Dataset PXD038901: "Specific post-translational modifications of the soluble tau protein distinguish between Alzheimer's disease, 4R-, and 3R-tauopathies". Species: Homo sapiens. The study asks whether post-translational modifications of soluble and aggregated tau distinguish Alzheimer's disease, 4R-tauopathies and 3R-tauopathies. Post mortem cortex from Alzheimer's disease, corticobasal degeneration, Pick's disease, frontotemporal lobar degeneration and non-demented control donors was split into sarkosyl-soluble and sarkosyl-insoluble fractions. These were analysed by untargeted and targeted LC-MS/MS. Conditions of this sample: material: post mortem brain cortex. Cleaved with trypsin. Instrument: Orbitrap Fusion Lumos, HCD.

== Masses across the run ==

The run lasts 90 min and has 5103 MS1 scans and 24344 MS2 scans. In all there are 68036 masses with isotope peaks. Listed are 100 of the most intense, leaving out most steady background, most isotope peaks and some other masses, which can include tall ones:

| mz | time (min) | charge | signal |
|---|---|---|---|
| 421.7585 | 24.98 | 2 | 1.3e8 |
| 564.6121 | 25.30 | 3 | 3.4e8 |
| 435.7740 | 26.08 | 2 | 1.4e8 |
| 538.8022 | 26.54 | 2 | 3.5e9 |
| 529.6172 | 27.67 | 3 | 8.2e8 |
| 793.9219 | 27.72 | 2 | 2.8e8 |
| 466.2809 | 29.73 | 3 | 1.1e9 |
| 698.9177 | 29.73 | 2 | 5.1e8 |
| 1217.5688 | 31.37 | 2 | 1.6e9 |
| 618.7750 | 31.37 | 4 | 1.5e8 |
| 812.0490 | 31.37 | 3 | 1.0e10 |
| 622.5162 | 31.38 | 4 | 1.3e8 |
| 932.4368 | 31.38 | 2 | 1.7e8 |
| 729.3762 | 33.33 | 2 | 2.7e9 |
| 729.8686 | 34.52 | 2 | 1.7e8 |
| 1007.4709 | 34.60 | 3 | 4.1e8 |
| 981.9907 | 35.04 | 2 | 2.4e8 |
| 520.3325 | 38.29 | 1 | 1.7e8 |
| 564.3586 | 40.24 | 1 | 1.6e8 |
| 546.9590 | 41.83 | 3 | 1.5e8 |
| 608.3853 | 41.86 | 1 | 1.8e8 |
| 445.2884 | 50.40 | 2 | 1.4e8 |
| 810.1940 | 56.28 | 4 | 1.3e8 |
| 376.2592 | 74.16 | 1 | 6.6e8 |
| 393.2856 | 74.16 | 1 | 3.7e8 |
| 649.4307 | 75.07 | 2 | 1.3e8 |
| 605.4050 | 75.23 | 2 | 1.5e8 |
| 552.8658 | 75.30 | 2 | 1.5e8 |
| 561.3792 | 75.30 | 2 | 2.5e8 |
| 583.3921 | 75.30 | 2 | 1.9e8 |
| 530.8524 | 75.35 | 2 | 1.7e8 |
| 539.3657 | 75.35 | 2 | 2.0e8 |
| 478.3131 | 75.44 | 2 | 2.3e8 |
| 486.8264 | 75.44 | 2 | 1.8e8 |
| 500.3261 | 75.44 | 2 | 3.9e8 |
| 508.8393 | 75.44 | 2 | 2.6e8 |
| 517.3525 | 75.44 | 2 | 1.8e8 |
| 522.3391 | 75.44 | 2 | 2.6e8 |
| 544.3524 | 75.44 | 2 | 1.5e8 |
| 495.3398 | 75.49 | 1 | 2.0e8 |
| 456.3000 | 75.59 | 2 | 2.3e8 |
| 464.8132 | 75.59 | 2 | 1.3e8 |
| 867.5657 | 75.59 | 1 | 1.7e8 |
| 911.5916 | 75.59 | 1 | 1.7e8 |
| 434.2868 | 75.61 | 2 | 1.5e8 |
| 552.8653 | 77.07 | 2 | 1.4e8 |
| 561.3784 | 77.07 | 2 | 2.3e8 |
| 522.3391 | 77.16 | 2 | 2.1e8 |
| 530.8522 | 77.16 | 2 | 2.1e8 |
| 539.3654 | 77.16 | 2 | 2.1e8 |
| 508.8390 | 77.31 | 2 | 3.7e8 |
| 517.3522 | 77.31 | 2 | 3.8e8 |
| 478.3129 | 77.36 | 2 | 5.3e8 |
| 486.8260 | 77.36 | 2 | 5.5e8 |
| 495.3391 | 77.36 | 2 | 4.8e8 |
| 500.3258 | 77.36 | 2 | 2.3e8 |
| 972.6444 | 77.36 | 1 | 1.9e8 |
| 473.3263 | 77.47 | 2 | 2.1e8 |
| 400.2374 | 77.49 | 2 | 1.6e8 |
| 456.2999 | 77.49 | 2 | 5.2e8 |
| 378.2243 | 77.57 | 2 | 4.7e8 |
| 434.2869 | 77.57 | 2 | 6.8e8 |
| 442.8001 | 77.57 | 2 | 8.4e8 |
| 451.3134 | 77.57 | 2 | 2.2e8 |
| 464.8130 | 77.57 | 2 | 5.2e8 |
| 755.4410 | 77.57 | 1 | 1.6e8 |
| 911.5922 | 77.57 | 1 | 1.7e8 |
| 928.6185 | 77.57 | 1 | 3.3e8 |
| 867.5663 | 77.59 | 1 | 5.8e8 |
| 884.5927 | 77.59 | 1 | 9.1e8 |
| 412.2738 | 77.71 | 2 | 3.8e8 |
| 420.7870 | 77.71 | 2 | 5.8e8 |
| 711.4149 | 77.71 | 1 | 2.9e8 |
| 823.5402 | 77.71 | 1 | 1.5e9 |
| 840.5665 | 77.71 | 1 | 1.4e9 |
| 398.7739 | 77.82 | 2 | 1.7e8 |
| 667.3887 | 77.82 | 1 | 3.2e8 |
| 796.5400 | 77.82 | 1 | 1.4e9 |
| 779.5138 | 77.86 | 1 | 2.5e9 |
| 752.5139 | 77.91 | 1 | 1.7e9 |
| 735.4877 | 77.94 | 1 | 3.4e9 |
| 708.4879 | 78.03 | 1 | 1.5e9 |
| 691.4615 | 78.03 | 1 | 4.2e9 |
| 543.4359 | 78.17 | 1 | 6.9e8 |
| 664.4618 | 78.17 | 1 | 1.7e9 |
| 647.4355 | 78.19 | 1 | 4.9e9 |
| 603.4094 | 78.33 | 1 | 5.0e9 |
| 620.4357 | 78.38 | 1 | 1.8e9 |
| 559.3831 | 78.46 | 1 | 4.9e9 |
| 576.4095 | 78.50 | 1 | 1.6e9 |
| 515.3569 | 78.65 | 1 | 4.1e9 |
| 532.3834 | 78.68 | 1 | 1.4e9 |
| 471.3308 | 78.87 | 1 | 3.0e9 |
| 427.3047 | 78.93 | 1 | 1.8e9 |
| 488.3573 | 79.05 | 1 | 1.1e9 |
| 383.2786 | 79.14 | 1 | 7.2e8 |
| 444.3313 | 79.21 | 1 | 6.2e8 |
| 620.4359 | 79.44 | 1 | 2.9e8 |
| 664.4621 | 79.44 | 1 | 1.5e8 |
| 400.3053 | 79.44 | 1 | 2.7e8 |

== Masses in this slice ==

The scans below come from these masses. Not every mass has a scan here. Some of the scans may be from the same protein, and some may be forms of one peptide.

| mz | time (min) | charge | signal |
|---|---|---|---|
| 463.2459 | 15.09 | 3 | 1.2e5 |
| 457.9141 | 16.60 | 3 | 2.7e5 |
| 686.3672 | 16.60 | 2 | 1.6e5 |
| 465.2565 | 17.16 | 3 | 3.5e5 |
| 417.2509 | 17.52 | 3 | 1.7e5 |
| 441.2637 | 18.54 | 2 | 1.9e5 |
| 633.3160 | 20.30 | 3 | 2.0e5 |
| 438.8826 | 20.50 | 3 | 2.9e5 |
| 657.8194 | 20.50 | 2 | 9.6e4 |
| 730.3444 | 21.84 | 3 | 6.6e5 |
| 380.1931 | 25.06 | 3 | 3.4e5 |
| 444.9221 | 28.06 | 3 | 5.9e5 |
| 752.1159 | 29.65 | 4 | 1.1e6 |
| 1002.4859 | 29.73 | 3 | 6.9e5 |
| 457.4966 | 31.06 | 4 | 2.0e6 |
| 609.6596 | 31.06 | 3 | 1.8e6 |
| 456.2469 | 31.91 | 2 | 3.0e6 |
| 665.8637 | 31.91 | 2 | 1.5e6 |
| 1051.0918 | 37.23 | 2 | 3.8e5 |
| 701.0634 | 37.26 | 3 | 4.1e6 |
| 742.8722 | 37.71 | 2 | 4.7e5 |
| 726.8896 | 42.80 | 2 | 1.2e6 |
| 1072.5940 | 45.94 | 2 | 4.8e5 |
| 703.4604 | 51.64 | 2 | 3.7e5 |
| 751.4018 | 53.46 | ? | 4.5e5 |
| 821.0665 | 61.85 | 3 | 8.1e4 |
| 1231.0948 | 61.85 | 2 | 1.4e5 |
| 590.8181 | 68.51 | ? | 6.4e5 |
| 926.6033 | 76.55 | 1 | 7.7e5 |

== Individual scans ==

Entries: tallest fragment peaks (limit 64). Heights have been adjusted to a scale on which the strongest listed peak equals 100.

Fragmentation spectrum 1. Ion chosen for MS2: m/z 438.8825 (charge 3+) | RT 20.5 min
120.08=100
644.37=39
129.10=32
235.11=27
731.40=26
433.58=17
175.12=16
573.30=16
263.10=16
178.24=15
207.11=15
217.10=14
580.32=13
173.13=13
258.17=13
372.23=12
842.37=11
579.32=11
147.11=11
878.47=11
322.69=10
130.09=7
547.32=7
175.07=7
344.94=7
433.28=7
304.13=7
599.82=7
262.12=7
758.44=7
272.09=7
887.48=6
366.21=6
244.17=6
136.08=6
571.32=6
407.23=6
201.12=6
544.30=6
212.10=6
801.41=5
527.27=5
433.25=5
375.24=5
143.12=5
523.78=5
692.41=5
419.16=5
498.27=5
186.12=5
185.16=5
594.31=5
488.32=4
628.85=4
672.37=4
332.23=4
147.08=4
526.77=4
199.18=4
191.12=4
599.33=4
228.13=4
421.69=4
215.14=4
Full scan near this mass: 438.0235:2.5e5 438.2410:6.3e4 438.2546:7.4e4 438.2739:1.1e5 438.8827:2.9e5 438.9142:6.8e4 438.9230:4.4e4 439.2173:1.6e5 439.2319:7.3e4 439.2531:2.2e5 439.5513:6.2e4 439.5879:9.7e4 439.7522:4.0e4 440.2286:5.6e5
Identified fragments: 120.08: Imm-F; 129.10: y1-H2O; 130.09: y1-NH3; 147.08: internal SS-CO; 147.11: y1; 175.07: internal SS; 186.12: internal GK; 212.10: internal PN; 235.11: a2; 263.10: b2; 322.69: y6^2; 332.23: y3; 366.21: y7^2; 419.16: b4-H2O; 433.28: y4; 498.27: internal PNTGK; 526.77: y10^2; 527.27: y10^2+i; 547.32: y5; 644.37: y6; 731.40: y7; 878.47: y8
Ranked matches:
#1 FDSSFSPNTGKK: 99%
Protein: Non-selective voltage-gated ion channel VDAC1 (VDAC1, P21796)

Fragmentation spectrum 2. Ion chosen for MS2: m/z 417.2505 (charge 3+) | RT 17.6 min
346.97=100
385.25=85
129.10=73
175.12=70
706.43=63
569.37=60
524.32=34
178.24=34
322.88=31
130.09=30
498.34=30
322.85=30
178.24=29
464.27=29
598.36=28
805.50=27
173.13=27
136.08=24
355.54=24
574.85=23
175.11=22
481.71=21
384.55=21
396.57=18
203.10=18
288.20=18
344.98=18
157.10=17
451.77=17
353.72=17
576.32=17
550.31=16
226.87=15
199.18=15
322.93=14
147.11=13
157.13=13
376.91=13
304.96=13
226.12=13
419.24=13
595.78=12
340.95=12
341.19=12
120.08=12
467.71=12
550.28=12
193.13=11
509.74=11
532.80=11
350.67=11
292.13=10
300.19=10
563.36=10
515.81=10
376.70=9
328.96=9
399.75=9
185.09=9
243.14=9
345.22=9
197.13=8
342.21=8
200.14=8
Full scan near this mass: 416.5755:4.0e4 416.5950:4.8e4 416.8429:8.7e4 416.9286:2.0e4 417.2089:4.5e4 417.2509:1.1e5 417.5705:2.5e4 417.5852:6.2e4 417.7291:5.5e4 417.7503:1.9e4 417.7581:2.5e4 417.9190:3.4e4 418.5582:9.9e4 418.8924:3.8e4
Identified fragments: 175.11: a2; 175.12: y1; 185.09: b2-H2O; 193.13: y3^2; 203.10: b2; 288.20: y2; 341.19: b6^2; 342.21: internal NKV; 353.72: y6^2; 376.70: b7^2; 385.25: y3; 498.34: y4; 515.81: y9-NH3^2; 524.32: y9^2; 569.37: y5; 574.85: y10^2; 706.43: y6; 805.50: y7
Ranked matches:
#1 TTNKVHAIPLR: 99%
Protein: Guanine nucleotide-binding protein G(I)/G(S)/G(T) subunit beta-2 (GNB2, P62879) (or a close relative)

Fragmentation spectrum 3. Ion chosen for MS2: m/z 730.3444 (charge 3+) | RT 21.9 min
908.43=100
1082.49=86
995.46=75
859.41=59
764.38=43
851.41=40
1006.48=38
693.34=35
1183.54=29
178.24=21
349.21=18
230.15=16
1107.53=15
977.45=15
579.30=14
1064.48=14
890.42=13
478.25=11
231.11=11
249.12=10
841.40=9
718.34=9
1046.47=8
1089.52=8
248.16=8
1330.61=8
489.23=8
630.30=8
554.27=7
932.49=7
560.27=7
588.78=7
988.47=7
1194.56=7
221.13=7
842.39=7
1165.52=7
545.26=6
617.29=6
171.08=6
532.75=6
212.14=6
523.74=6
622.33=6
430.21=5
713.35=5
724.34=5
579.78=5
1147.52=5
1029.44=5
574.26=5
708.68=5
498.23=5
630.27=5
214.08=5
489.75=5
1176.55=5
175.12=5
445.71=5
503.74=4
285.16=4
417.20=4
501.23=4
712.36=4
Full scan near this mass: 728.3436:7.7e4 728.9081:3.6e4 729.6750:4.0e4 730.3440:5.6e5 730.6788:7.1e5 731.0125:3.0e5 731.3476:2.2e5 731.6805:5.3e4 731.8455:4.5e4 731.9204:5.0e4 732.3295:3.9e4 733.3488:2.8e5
Identified fragments: 212.14: b2-H2O; 221.13: internal FT-CO; 230.15: b2; 231.11: y4-NH3^2; 248.16: y2; 249.12: internal FT; 285.16: internal NGL; 349.21: y3; 417.20: y8-H2O^2; 430.21: b8^2; 445.71: y9-H2O^2; 478.25: y4; 489.23: y10-H2O^2; 498.23: y10^2; 503.74: b9^2; 532.75: y11-H2O^2; 545.26: b10-H2O^2; 554.27: b10^2; 560.27: b5; 579.30: y5; 588.78: b11-H2O^2; 617.29: b6; 693.34: y6; 712.36: b7-H2O; 713.35: b7-NH3; 724.34: parent-H2O^3; 764.38: y7; 841.40: b8-H2O; 842.39: b8-NH3; 851.41: y8; 859.41: b8; 890.42: y9-H2O; 908.43: y9; 977.45: y10-H2O; 988.47: b9-H2O; 995.46: y10; 1006.48: b9; 1064.48: y11-H2O; 1082.49: y11; 1089.52: b10-H2O; 1107.53: b10; 1165.52: y12-H2O; 1176.55: b11-H2O; 1183.54: y12; 1194.56: b11; 1330.61: y13
Ranked matches:
#1 TKSENGLEFTSSGSANTETTK: 99%
Protein: Non-selective voltage-gated ion channel VDAC1 (VDAC1, P21796)

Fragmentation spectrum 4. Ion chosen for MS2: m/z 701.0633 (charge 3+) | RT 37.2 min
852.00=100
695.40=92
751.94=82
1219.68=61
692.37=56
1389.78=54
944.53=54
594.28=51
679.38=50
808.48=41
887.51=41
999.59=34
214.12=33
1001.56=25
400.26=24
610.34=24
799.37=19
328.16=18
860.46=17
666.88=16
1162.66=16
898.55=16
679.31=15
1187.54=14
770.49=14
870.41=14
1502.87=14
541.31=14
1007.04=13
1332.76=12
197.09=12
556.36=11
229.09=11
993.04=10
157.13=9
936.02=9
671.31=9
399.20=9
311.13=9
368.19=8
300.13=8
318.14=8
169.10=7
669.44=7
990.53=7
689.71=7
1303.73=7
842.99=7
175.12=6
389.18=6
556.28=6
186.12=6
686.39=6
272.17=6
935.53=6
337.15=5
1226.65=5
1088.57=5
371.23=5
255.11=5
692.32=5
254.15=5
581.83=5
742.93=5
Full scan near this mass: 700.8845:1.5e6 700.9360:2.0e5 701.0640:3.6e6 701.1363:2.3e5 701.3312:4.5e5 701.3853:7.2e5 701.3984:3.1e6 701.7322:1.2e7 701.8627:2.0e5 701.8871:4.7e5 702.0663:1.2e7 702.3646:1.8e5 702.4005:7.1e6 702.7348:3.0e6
Identified fragments: 186.12: a2; 197.09: b2-NH3; 214.12: b2; 229.09: internal NN; 254.15: internal PGV; 300.13: internal NNA; 311.13: b3-NH3; 328.16: b3; 371.23: internal SLIG; 399.20: b4; 400.26: y4; 556.36: y5; 581.83: y10^2; 610.34: y11^2; 666.88: y12^2; 669.44: y6; 686.39: y13-H2O^2; 695.40: y13^2; 742.93: y14-H2O^2; 751.94: y14^2; 770.49: y7; 808.48: y15^2; 842.99: y16-H2O^2; 852.00: y16^2; 887.51: y17^2; 898.55: y8; 935.53: y18-H2O^2; 936.02: y18-NH3^2; 944.53: y18^2; 993.04: y19-NH3^2; 999.59: y9; 1001.56: y19^2; 1162.66: y10; 1219.68: y11; 1332.76: y12; 1389.78: y13; 1502.87: y14
Ranked matches:
#1 VNNASLIGLGYTQTLRPGVK: 99%
Protein: Non-selective voltage-gated ion channel VDAC3 (VDAC3, Q9Y277)

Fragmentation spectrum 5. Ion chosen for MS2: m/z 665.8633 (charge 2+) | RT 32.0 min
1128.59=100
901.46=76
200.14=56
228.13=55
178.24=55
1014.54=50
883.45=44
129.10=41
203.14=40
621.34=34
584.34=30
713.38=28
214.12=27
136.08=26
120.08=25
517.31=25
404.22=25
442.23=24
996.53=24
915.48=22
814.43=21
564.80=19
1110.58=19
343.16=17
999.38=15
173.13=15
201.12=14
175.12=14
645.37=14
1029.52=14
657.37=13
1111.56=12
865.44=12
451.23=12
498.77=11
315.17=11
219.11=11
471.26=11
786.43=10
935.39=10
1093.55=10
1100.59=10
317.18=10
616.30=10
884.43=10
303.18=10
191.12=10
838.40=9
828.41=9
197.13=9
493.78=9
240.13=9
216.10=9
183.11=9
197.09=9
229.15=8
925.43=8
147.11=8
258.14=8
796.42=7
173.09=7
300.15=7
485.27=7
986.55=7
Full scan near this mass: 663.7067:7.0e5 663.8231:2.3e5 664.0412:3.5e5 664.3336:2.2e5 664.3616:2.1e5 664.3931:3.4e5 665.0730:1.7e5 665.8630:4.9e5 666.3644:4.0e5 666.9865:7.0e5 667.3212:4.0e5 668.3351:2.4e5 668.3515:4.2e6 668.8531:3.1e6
Identified fragments: 173.13: internal SI-CO; 183.11: internal SI-H2O; 197.09: b2-NH3; 200.14: internal IN-CO; 201.12: internal SI; 203.14: y2; 214.12: b2; 228.13: internal IN; 240.13: internal EK-H2O; 258.14: internal EK; 300.15: y3-NH3; 315.17: a3; 317.18: y3; 343.16: b3; 442.23: b8-H2O^2; 451.23: b8^2; 471.26: b4; 485.27: internal NEKI; 498.77: b9-H2O^2; 564.80: b10^2; 584.34: b5; 621.34: b11^2; 713.38: b6; 786.43: a7; 796.42: b7-H2O; 814.43: b7; 883.45: b8-H2O; 884.43: b8-NH3; 901.46: b8; 986.55: a9; 996.53: b9-H2O; 1014.54: b9; 1100.59: y10-NH3; 1110.58: b10-H2O; 1111.56: b10-NH3; 1128.59: b10
Ranked matches:
#1 VNEKIETSINLA: 99%
Protein: Non-selective voltage-gated ion channel VDAC3 (VDAC3, Q9Y277)

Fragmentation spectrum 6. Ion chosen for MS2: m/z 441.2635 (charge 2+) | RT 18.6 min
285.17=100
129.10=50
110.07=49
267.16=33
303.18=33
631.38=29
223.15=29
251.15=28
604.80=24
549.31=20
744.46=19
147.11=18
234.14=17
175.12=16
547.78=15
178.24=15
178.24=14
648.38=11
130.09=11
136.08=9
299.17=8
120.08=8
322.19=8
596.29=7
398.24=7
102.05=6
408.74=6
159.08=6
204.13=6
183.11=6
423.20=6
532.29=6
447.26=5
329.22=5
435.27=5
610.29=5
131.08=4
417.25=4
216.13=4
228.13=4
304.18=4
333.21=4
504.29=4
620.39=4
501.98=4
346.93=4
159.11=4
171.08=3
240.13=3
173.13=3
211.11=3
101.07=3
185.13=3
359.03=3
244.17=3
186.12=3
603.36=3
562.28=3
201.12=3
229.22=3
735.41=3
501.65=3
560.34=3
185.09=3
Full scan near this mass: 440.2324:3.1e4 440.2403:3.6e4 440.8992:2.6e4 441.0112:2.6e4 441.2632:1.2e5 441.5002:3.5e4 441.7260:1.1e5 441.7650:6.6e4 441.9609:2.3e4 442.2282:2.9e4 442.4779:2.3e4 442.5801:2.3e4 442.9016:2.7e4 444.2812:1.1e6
Identified fragments: 110.07: Imm-H; 129.10: y1-H2O; 130.09: y1-NH3; 147.11: y1; 216.13: y2-H2O; 223.15: a2; 234.14: y2; 251.15: b2; 299.17: internal AIN; 304.18: b3-H2O; 322.19: b3; 333.21: y3; 398.24: internal AINV; 435.27: b4; 447.26: y4; 532.29: b5-NH3; 549.31: b5; 560.34: y5; 620.39: a6; 631.38: y6; 648.38: b6; 735.41: b7; 744.46: y7
Ranked matches:
#1 HLAINVSK: 99%
Protein: Glutathione S-transferase 3, mitochondrial (MGST3, O14880)

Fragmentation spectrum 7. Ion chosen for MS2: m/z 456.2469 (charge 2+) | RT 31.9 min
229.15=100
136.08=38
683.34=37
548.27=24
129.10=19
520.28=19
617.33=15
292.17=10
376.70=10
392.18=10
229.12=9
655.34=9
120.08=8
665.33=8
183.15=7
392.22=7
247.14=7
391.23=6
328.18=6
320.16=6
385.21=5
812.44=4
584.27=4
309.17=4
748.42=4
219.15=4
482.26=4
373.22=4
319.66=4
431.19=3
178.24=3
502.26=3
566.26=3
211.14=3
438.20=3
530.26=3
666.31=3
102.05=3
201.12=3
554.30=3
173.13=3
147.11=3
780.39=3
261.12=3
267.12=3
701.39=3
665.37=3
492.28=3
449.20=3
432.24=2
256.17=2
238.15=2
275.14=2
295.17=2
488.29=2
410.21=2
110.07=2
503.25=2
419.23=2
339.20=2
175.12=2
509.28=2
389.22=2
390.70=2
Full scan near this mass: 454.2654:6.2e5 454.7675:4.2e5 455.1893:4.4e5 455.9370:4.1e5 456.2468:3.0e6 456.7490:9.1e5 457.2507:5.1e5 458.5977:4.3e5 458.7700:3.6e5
Identified fragments: 102.05: Imm-E; 136.08: Imm-Y; 201.12: internal VE-CO; 211.14: y2-H2O; 229.12: internal VE; 229.15: y2; 261.12: internal YP; 275.14: b2-NH3; 292.17: b2; 373.22: b3-H2O; 390.70: b6^2; 391.23: b3; 392.18: internal VEY; 392.22: y3; 492.28: a4; 502.26: b4-H2O; 503.25: b4-NH3; 520.28: b4; 655.34: a5; 665.33: b5-H2O; 666.31: b5-NH3; 683.34: b5; 748.42: y6; 780.39: b6
Ranked matches:
#1 YKVEYPI: 99%
Protein: Glutathione S-transferase 3, mitochondrial (MGST3, O14880)

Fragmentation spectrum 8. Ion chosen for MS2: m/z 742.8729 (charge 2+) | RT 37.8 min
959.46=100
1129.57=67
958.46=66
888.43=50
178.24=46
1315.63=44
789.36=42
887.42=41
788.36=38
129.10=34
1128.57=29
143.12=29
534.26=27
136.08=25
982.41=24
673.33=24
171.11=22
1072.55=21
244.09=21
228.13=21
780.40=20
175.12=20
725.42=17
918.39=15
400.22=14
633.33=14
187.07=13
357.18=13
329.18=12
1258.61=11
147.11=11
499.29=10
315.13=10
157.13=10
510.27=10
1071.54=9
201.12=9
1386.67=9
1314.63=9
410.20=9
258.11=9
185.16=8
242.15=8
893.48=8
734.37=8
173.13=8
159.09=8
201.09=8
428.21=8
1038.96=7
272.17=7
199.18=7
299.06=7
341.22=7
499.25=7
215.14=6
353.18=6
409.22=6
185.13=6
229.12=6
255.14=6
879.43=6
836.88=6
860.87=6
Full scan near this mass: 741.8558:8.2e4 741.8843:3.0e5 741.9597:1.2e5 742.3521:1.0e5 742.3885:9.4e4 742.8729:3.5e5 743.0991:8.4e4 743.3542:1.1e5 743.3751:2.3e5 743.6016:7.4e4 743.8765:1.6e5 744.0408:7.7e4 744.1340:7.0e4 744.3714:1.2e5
Identified fragments: 136.08: Imm-Y; 143.12: a2; 171.11: b2; 175.12: y1; 228.13: b3; 242.15: internal GLA; 244.09: internal GEG; 258.11: internal AGE; 315.13: internal AGEG; 329.18: a4; 341.22: internal GLAV; 357.18: b4; 409.22: y3; 510.27: y4; 673.33: y5; 788.36: y6; 887.42: y7; 958.46: y8; 1071.54: y9; 1128.57: y10; 1314.63: y12
Ranked matches:
#1 VAGEGLAVDYTFSR: 99%
Protein: AP-3 complex subunit beta-2 (AP3B2, Q13367)

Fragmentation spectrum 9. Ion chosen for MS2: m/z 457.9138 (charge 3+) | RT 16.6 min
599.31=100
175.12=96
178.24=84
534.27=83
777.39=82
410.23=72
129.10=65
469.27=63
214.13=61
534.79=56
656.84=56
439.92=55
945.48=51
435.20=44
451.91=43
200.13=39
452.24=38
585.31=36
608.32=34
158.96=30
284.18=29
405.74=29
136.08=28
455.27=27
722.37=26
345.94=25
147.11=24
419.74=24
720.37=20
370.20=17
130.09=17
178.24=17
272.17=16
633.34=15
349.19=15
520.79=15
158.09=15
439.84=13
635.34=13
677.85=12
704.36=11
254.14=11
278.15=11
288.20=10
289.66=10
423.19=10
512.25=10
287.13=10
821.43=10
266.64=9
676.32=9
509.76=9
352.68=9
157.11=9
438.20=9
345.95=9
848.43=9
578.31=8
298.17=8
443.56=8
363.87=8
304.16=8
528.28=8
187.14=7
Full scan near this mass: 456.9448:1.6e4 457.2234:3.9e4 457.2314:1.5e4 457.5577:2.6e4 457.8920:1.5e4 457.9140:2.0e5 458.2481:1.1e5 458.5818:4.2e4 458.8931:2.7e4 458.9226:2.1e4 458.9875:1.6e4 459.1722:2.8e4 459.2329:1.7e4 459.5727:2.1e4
Identified fragments: 157.11: b2^2; 158.09: y1-NH3; 175.12: y1; 214.13: b3^2; 254.14: b4-NH3^2; 287.13: y2-NH3; 289.66: b5-NH3^2; 298.17: b5^2; 304.16: y2; 370.20: b7^2; 410.23: b3-NH3; 419.74: b8^2; 435.20: y3; 451.91: parent-H2O^3; 452.24: parent-NH3^3; 469.27: b9^2; 534.27: y4; 534.79: b10^2; 578.31: b5-NH3; 599.31: b11^2; 608.32: y11^2; 633.34: y5; 635.34: b6-NH3; 720.37: y6; 722.37: b7-NH3; 777.39: y7; 821.43: b8-NH3; 848.43: y8; 945.48: y9
Ranked matches:
#1 RRNPAGSVVMER: 99%
Protein: Pyridoxal kinase (PDXK, O00764)

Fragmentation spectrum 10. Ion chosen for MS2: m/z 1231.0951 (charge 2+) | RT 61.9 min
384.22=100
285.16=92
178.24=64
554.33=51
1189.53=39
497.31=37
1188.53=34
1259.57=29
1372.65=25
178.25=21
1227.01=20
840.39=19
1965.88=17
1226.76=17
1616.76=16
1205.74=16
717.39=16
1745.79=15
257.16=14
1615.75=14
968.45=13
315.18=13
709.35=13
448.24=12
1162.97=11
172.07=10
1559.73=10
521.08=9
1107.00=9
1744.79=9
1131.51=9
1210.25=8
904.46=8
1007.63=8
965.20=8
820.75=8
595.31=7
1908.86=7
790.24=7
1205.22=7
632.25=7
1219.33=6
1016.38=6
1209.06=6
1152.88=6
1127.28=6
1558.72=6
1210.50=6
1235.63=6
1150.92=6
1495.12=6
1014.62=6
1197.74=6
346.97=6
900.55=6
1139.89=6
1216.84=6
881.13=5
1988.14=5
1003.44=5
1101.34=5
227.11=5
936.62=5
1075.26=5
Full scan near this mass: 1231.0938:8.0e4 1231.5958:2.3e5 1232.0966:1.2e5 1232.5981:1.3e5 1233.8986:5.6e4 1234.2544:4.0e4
Identified fragments: 172.07: b2; 257.16: a3; 285.16: b3; 384.22: b4; 448.24: y4; 497.31: b5; 554.33: b6; 595.31: y5; 709.35: y6; 717.39: b7; 840.39: y7; 968.45: y8; 1131.51: y9; 1188.53: y10; 1189.53: y10+i; 1259.57: y11; 1372.65: y12; 1558.72: y13; 1559.73: y13+i; 1615.75: y14; 1616.76: y14+i; 1744.79: y15; 1745.79: y15+i
Ranked matches:
#1 [+43.0058]-GALVLGYEGWLAGYQMNFETAK: 90%
Protein: Non-selective voltage-gated ion channel VDAC1 (VDAC1, P21796)

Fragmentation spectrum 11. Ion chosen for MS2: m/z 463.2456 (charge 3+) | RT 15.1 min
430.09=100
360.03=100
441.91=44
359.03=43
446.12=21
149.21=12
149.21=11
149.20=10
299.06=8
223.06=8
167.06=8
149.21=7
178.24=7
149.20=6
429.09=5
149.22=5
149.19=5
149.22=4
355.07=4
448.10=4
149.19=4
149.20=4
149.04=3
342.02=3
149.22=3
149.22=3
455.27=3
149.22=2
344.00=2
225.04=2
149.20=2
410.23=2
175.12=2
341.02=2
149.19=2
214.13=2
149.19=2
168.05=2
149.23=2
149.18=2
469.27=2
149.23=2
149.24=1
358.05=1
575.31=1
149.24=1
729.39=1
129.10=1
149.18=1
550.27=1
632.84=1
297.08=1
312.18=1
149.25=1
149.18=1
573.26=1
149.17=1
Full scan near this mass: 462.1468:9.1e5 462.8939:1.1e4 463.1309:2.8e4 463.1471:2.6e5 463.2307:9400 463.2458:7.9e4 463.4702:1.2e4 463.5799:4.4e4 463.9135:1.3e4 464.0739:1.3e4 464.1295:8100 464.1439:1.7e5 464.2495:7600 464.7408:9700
Compared with scan 9, this peptide measures about 16.00 Da heavier. Shared peaks include that scan's b3^2, b9^2 and y1. Moved by the same mass: scan 9's y4 to 550.27.
Identified fragments: 175.12: y1; 214.13: b3^2; 410.23: b3-NH3; 441.91: parent-CH4SO^3; 469.27: b9^2; 550.27: y4; 729.39: y7-CH4SO
Ranked matches:
#1 RRNPAGSVVM[+15.9949]ER: 90%
Protein: Pyridoxal kinase (PDXK, O00764)

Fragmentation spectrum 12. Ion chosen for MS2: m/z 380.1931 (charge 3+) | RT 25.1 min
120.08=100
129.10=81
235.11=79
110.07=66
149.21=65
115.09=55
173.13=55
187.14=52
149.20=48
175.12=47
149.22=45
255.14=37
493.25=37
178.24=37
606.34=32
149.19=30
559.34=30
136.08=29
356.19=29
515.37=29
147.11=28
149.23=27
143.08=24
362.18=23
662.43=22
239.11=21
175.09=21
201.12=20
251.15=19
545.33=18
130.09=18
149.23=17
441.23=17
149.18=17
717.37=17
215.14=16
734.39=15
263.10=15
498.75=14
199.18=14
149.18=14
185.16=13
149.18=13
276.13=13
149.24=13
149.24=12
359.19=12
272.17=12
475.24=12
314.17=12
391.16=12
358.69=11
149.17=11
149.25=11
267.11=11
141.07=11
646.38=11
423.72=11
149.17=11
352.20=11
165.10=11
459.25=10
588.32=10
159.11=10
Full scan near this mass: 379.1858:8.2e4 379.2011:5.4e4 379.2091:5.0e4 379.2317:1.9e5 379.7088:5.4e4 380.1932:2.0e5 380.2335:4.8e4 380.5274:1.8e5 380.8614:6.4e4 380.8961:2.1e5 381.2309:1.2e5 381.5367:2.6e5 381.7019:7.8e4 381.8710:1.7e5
Identified fragments: 110.07: Imm-H; 115.09: a2; 120.08: Imm-F; 143.08: b2; 255.14: y2; 352.20: internal LHT; 356.19: y3; 358.69: y6-H2O^2; 359.19: y6-NH3^2; 391.16: internal DFQ; 441.23: y7^2; 475.24: y4-H2O; 493.25: y4; 498.75: y8^2; 588.32: y5-H2O; 606.34: y5; 717.37: y6-NH3; 734.39: y6
Ranked matches:
#1 AADFQLHTHV: 99%
Protein: Non-selective voltage-gated ion channel VDAC3 (VDAC3, Q9Y277)

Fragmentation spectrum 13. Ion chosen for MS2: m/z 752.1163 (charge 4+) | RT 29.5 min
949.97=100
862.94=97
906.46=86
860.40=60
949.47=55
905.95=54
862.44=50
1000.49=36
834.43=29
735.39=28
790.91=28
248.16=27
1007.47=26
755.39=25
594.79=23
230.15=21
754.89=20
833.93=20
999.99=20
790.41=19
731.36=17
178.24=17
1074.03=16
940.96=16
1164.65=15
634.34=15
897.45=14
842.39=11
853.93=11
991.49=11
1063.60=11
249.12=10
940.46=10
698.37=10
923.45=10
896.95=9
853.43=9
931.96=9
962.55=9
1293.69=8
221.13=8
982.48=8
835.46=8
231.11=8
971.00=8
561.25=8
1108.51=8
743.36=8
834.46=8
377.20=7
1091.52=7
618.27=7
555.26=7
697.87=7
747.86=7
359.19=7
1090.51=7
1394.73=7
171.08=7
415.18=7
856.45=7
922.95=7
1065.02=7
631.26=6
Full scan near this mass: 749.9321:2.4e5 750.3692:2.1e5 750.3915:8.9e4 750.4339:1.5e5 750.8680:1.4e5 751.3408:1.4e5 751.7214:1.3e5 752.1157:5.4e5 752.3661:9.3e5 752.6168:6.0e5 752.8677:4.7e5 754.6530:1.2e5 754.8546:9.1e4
Identified fragments: 221.13: internal FT-CO; 230.15: b2; 231.11: internal FT-H2O; 248.16: y2; 249.12: internal FT; 359.19: y3-H2O; 377.20: y3; 415.18: internal EN[+0.9840]GL; 561.25: b5; 618.27: b6; 634.34: y6; 697.87: y13^2; 698.37: y13^2+i; 731.36: b7; 735.39: y7; 747.86: parent-NH3^4; 754.89: y14^2; 755.39: y14^2+i; 790.41: y15^2; 790.91: y15^2+i; 833.93: y16^2; 834.43: y16^2+i; 834.46: y8; 842.39: b8-H2O; 853.43: y17-H2O^2; 853.93: y17-NH3^2; 860.40: b8; 862.44: y17^2; 862.94: y17^2+i; 896.95: y18-H2O^2; 897.45: y18-NH3^2; 905.95: y18^2; 906.46: y18^2+i; 940.46: y19-H2O^2; 940.96: y19-NH3^2; 949.47: y19^2; 949.97: y19^2+i; 962.55: y9; 991.49: y20-NH3^2; 999.99: y20^2; 1000.49: y20^2+i; 1007.47: b9; 1063.60: y10; 1065.02: y21-NH3^2; 1090.51: b10-H2O; 1091.52: b10-H2O+i; 1108.51: b10; 1164.65: y11; 1293.69: y12; 1394.73: y13
Ranked matches:
#1 TKSEN[+0.9840]GLEFTSSGSANTETTKVTGSLETK: 95%
Protein: Non-selective voltage-gated ion channel VDAC1 (VDAC1, P21796)

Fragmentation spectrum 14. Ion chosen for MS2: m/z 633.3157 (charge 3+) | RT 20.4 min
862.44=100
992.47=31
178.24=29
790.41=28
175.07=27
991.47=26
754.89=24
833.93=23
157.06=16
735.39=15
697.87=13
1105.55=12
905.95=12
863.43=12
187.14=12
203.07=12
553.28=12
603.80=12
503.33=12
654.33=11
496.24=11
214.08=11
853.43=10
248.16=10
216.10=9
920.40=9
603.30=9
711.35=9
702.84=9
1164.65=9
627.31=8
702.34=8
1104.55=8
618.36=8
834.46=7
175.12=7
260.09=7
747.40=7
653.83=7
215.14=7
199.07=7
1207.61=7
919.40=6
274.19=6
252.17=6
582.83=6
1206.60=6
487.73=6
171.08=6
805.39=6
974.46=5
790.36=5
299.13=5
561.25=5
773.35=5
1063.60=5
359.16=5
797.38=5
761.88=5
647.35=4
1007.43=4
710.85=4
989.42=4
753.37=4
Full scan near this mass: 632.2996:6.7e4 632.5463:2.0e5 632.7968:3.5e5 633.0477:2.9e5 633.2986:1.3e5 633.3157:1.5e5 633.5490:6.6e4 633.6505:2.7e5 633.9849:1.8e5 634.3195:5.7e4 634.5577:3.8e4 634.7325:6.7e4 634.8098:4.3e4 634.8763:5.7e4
Compared with scan 13, the neutral mass is about 1107.51 Da lighter. The peaks in common include that scan's y10, y11, y13^2, y14^2, y15^2, y16^2, y17^2 and y18^2.
Identified fragments: 157.06: b2-H2O; 175.07: b2; 214.08: b3-H2O; 216.10: internal NT; 248.16: y2; 582.83: y11^2; 627.31: parent-H2O^3; 647.35: y12^2; 697.87: y13^2; 735.39: y7; 754.89: y14^2; 790.41: y15^2; 833.93: y16^2; 834.46: y8; 853.43: y17-H2O^2; 862.44: y17^2; 905.95: y18^2; 1063.60: y10; 1164.65: y11
Ranked matches:
#1 SSGSANTETTKVTGSLETK: 99%
Protein: Non-selective voltage-gated ion channel VDAC1 (VDAC1, P21796)

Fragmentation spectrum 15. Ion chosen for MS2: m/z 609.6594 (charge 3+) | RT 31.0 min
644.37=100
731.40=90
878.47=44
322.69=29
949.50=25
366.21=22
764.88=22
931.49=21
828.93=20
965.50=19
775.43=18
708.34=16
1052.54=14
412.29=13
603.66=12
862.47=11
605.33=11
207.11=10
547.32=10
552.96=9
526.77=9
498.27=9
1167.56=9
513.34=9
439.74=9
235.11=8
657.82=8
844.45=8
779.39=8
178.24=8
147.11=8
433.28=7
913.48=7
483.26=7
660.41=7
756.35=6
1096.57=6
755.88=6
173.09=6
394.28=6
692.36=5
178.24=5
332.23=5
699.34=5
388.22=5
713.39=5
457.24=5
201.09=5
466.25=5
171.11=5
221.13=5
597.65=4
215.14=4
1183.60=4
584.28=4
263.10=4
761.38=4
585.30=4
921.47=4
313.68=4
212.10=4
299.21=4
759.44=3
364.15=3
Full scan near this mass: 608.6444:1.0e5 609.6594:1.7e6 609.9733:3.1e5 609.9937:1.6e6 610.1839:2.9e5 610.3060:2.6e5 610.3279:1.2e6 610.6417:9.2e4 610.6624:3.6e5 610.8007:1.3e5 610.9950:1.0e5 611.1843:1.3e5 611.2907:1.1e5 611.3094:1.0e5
Compared with scan 1, this peptide measures about 512.33 Da heavier. The peaks in common include scan 1's y4, y5, y6, y6^2, y7, y7^2, y8 and y10^2. Shifted by that mass: that scan's b2 to 775.43 (b7 here).
Identified fragments: 147.11: y1; 171.11: b2; 207.11: internal SF-CO; 212.10: internal PN; 215.14: internal LT; 235.11: internal SF; 263.10: internal FD; 299.21: b3; 313.68: y6-H2O^2; 322.69: y6^2; 332.23: y3; 364.15: internal TFD; 366.21: y7^2; 388.22: b7^2; 394.28: b4-H2O; 412.29: b4; 433.28: y4; 439.74: y8^2; 466.25: b9-H2O^2; 483.26: y9^2; 498.27: internal PNTGK; 513.34: b5; 526.77: y10^2; 547.32: y5; 552.96: y15^3; 584.28: y11^2; 603.66: parent-H2O^3; 644.37: y6; 657.82: y12^2; 660.41: b6; 699.34: y13-H2O^2; 708.34: y13^2; 713.39: y7-H2O; 731.40: y7; 755.88: y14-H2O^2; 764.88: y14^2; 775.43: b7; 828.93: y15^2; 844.45: b8-H2O; 862.47: b8; 878.47: y8; 931.49: b9-H2O; 949.50: b9; 965.50: y9; 1052.54: y10; 1096.57: b10; 1167.56: y11; 1183.60: b11
Ranked matches:
#1 GLKLTFDSSFSPNTGKK: 99%
Protein: Non-selective voltage-gated ion channel VDAC1 (VDAC1, P21796)

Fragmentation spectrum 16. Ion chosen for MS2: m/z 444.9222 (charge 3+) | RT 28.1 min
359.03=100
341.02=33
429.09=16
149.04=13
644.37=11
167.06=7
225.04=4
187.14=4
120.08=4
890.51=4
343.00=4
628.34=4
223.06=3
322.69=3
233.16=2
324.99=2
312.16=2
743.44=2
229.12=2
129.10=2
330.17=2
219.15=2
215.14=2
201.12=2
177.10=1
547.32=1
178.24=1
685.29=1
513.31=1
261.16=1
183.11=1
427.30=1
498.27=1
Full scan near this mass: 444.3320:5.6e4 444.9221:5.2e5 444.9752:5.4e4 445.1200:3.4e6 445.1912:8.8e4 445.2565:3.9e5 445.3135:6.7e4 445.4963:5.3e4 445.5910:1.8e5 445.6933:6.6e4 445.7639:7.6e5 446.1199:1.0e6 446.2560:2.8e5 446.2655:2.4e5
Identified fragments: 120.08: Imm-F; 129.10: y1-H2O; 201.12: a2; 229.12: b2; 312.16: b3-H2O; 322.69: y6^2; 330.17: b3; 547.32: y5; 644.37: y6; 743.44: y7; 890.51: y8
Ranked matches:
#1 LDTIFVPNTGKK: 90%
Protein: Non-selective voltage-gated ion channel VDAC3 (VDAC3, Q9Y277)

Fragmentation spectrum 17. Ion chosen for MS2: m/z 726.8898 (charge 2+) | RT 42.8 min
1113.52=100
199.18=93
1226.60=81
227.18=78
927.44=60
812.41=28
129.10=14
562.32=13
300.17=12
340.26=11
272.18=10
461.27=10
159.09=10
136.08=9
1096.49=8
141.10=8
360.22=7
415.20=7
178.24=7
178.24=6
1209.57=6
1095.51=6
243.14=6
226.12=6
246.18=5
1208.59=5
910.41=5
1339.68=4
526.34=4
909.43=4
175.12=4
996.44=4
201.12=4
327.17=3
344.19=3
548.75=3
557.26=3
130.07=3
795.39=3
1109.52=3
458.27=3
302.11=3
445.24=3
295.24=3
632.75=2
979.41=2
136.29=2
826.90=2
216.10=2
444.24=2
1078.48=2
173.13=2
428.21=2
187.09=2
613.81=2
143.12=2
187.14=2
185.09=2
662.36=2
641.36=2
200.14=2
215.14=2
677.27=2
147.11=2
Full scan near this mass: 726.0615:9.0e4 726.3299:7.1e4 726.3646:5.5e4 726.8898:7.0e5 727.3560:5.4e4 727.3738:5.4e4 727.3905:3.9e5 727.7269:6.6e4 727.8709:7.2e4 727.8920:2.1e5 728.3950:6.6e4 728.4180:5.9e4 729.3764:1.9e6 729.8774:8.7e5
Identified fragments: 136.08: Imm-Y; 159.09: Imm-W; 199.18: a2; 216.10: internal TN; 227.18: b2; 243.14: internal NK; 246.18: y2; 272.18: internal IW-CO; 300.17: internal IW; 302.11: internal WD; 340.26: b3; 344.19: internal TNK; 360.22: y3; 415.20: internal IWD; 444.24: y4-NH3; 445.24: internal TTNK; 461.27: y4; 526.34: b4; 548.75: y9-NH3^2; 557.26: y9^2; 562.32: y5; 613.81: y10^2; 641.36: b5; 795.39: y7-NH3; 812.41: y7; 909.43: y8-H2O; 910.41: y8-NH3; 927.44: y8; 1095.51: y9-H2O; 1096.49: y9-NH3; 1113.52: y9; 1208.59: y10-H2O; 1209.57: y10-NH3; 1226.60: y10; 1339.68: y11
Ranked matches:
#1 LIIWDSYTTNKV: 99%
Protein: Guanine nucleotide-binding protein G(I)/G(S)/G(T) subunit beta-2 (GNB2, P62879) (or a close relative)

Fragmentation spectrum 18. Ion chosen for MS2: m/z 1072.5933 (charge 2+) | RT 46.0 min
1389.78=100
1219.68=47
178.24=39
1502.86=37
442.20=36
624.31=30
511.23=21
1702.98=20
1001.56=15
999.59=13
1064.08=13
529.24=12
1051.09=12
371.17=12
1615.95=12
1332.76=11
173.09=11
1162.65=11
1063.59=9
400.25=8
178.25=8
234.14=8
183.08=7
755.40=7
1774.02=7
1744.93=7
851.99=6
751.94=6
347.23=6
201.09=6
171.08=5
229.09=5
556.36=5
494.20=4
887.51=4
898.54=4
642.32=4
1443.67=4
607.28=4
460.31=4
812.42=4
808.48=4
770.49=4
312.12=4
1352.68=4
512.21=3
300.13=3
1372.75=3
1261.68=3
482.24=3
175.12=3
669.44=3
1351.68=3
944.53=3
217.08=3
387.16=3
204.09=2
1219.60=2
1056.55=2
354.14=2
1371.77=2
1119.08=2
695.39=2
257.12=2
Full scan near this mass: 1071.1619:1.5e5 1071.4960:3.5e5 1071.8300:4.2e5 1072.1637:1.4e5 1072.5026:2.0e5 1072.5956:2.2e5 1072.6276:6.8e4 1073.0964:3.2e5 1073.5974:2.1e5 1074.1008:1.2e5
Compared with scan 4, this peptide measures about 43.00 Da heavier. Recurring here: scan 4's y13^2, y14, y14^2, y15^2, y16^2, y17^2, y18^2 and y19^2. Moved by the same mass: that scan's b2 to 257.12, b3 to 371.17, b4 to 442.20.
Identified fragments: 229.09: internal NN; 257.12: b2; 300.13: internal NNA; 354.14: b3-NH3; 371.17: b3; 387.16: internal NNAS; 400.25: y4; 442.20: b4; 511.23: b5-H2O; 512.21: b5-NH3; 529.24: b5; 556.36: y5; 624.31: b6-H2O; 642.32: b6; 669.44: y6; 695.39: y13^2; 751.94: y14^2; 755.40: b7; 770.49: y7; 808.48: y15^2; 812.42: b8; 851.99: y16^2; 887.51: y17^2; 898.54: y8; 944.53: y18^2; 999.59: y9; 1001.56: y19^2; 1063.59: parent-H2O^2; 1064.08: parent-NH3^2; 1162.65: y10; 1219.68: y11; 1332.76: y12; 1371.77: y13-H2O; 1372.75: y13-NH3; 1389.78: y13; 1502.86: y14; 1615.95: y15; 1702.98: y16; 1744.93: b16; 1774.02: y17
Ranked matches:
#1 [+43.0058]-VNNASLIGLGYTQTLRPGVK: 90%
Protein: Non-selective voltage-gated ion channel VDAC3 (VDAC3, Q9Y277)

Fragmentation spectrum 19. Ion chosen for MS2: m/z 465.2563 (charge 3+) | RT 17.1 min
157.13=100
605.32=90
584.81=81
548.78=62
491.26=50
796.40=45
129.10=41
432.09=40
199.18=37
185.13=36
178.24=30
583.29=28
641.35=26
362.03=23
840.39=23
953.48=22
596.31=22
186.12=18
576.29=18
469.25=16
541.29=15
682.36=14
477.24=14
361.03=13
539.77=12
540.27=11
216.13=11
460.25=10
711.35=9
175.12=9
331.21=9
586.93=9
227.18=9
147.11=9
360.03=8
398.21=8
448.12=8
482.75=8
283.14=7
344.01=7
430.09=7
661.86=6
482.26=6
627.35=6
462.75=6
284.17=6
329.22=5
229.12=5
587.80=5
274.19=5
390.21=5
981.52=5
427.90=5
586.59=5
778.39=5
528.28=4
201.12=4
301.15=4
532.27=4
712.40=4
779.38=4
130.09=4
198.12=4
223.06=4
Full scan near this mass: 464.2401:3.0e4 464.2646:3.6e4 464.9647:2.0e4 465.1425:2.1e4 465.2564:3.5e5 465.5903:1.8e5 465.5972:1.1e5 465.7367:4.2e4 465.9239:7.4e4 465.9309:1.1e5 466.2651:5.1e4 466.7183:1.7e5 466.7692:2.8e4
Identified fragments: 129.10: y1-H2O; 130.09: y1-NH3; 147.11: y1; 157.13: a2; 185.13: b2; 186.12: internal GK; 199.18: internal LL-CO; 201.12: internal LD-CO; 227.18: internal LL; 229.12: internal LD; 284.17: y2; 301.15: internal DGK; 398.21: y4; 462.75: y9^2; 469.25: y5; 482.75: y10-NH3^2; 491.26: y10^2; 539.77: y11-H2O^2; 540.27: y11-NH3^2; 548.78: y11^2; 583.29: y6; 596.31: y12-H2O^2; 605.32: y12^2; 661.86: y13^2; 682.36: y7; 712.40: b7; 779.38: y8-NH3; 796.40: y8; 981.52: y10
Ranked matches:
#1 ALLDGKNVNAGGHK: 99%
Protein: Non-selective voltage-gated ion channel VDAC1 (VDAC1, P21796)

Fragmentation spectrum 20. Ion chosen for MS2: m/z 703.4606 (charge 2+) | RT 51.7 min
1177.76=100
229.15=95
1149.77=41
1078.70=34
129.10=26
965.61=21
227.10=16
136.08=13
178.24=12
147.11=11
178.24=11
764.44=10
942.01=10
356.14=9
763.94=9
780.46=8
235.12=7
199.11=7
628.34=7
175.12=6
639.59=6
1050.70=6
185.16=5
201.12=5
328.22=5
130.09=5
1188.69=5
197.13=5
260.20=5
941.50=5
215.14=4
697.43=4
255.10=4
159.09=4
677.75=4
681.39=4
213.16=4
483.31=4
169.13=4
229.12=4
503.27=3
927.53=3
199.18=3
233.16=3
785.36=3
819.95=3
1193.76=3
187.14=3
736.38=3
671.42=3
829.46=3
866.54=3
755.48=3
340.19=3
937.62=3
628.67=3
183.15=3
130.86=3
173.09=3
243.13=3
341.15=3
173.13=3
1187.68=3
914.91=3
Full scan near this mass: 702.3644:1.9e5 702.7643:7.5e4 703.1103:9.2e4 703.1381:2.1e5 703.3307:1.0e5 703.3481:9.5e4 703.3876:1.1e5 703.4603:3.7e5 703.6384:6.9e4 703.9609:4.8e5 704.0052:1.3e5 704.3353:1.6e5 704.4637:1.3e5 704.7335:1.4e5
Identified fragments: 169.13: internal VP-CO; 173.13: internal LS-CO; 185.16: a2; 197.13: internal VP; 201.12: internal LS; 213.16: b2; 229.15: y2; 328.22: y3; 483.31: b9^2; 755.48: b7; 937.62: a9; 965.61: b9; 1050.70: a10; 1078.70: b10; 1149.77: a11; 1177.76: b11; 1193.76: y11
Ranked matches:
#1 VLSSIRVPIIVPI: 45%
Protein: AP-3 complex subunit beta-2 (AP3B2, Q13367) (or a close relative), if the peptide is right

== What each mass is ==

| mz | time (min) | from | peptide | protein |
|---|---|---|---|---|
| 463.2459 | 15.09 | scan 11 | RRNPAGSVVM[+15.9949]ER | PDXK |
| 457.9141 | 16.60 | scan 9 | RRNPAGSVVMER | PDXK |
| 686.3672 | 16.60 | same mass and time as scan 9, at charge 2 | RRNPAGSVVMER | PDXK |
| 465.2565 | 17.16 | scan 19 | ALLDGKNVNAGGHK | VDAC1 |
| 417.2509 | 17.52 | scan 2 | TTNKVHAIPLR | GNB2 (or a close relative) |
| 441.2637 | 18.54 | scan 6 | HLAINVSK | MGST3 |
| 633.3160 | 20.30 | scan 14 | SSGSANTETTKVTGSLETK | VDAC1 |
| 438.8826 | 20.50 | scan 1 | FDSSFSPNTGKK | VDAC1 |
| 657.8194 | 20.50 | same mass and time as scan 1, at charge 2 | FDSSFSPNTGKK | VDAC1 |
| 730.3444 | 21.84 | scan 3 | TKSENGLEFTSSGSANTETTK | VDAC1 |
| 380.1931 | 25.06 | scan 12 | AADFQLHTHV | VDAC3 |
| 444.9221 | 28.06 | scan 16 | LDTIFVPNTGKK | VDAC3 |
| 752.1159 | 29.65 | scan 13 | TKSEN[+0.9840]GLEFTSSGSANTETTKVTGSLETK | VDAC1 |
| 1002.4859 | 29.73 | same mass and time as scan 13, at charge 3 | TKSEN[+0.9840]GLEFTSSGSANTETTKVTGSLETK | VDAC1 |
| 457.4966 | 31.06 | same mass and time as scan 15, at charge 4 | GLKLTFDSSFSPNTGKK | VDAC1 |
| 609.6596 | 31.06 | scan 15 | GLKLTFDSSFSPNTGKK | VDAC1 |
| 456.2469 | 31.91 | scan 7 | YKVEYPI | MGST3 |
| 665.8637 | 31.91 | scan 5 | VNEKIETSINLA | VDAC3 |
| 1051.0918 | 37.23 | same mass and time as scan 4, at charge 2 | VNNASLIGLGYTQTLRPGVK | VDAC3 |
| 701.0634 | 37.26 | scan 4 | VNNASLIGLGYTQTLRPGVK | VDAC3 |
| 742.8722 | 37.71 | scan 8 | VAGEGLAVDYTFSR | AP3B2 |
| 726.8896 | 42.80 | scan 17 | LIIWDSYTTNKV | GNB2 (or a close relative) |
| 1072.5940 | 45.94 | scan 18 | [+43.0058]-VNNASLIGLGYTQTLRPGVK | VDAC3 |
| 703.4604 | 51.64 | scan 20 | VLSSIRVPIIVPI (only a guess) | AP3B2 (or a close relative), if the peptide is right |
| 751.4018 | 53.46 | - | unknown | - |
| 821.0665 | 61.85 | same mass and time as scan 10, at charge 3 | [+43.0058]-GALVLGYEGWLAGYQMNFETAK | VDAC1 |
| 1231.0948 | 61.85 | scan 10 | [+43.0058]-GALVLGYEGWLAGYQMNFETAK | VDAC1 |
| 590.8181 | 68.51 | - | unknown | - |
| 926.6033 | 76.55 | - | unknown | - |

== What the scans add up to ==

- Scans 1, 3, 10, 13, 14, 15 and 19: 7 peptides of Non-selective voltage-gated ion channel VDAC1 (VDAC1, P21796). These scans cover residues 33-61, 94-110, 140-161 and 261-274 of its 283 residues.
- Scans 2 and 17: 2 peptides of Guanine nucleotide-binding protein G(I)/G(S)/G(T) subunit beta-2 (GNB2, P62879). These scans cover residues 79-96 of its 340 residues. Each could also come from a close relative.
- Scans 4, 5, 12, 16 and 18: 4 peptides of Non-selective voltage-gated ion channel VDAC3 (VDAC3, Q9Y277). These scans cover residues 99-110, 175-184, 198-209 and 237-256 of its 283 residues.
- Scans 6 and 7: 2 peptides of Glutathione S-transferase 3, mitochondrial (MGST3, O14880). These scans cover residues 24-31 and 36-42 of its 152 residues.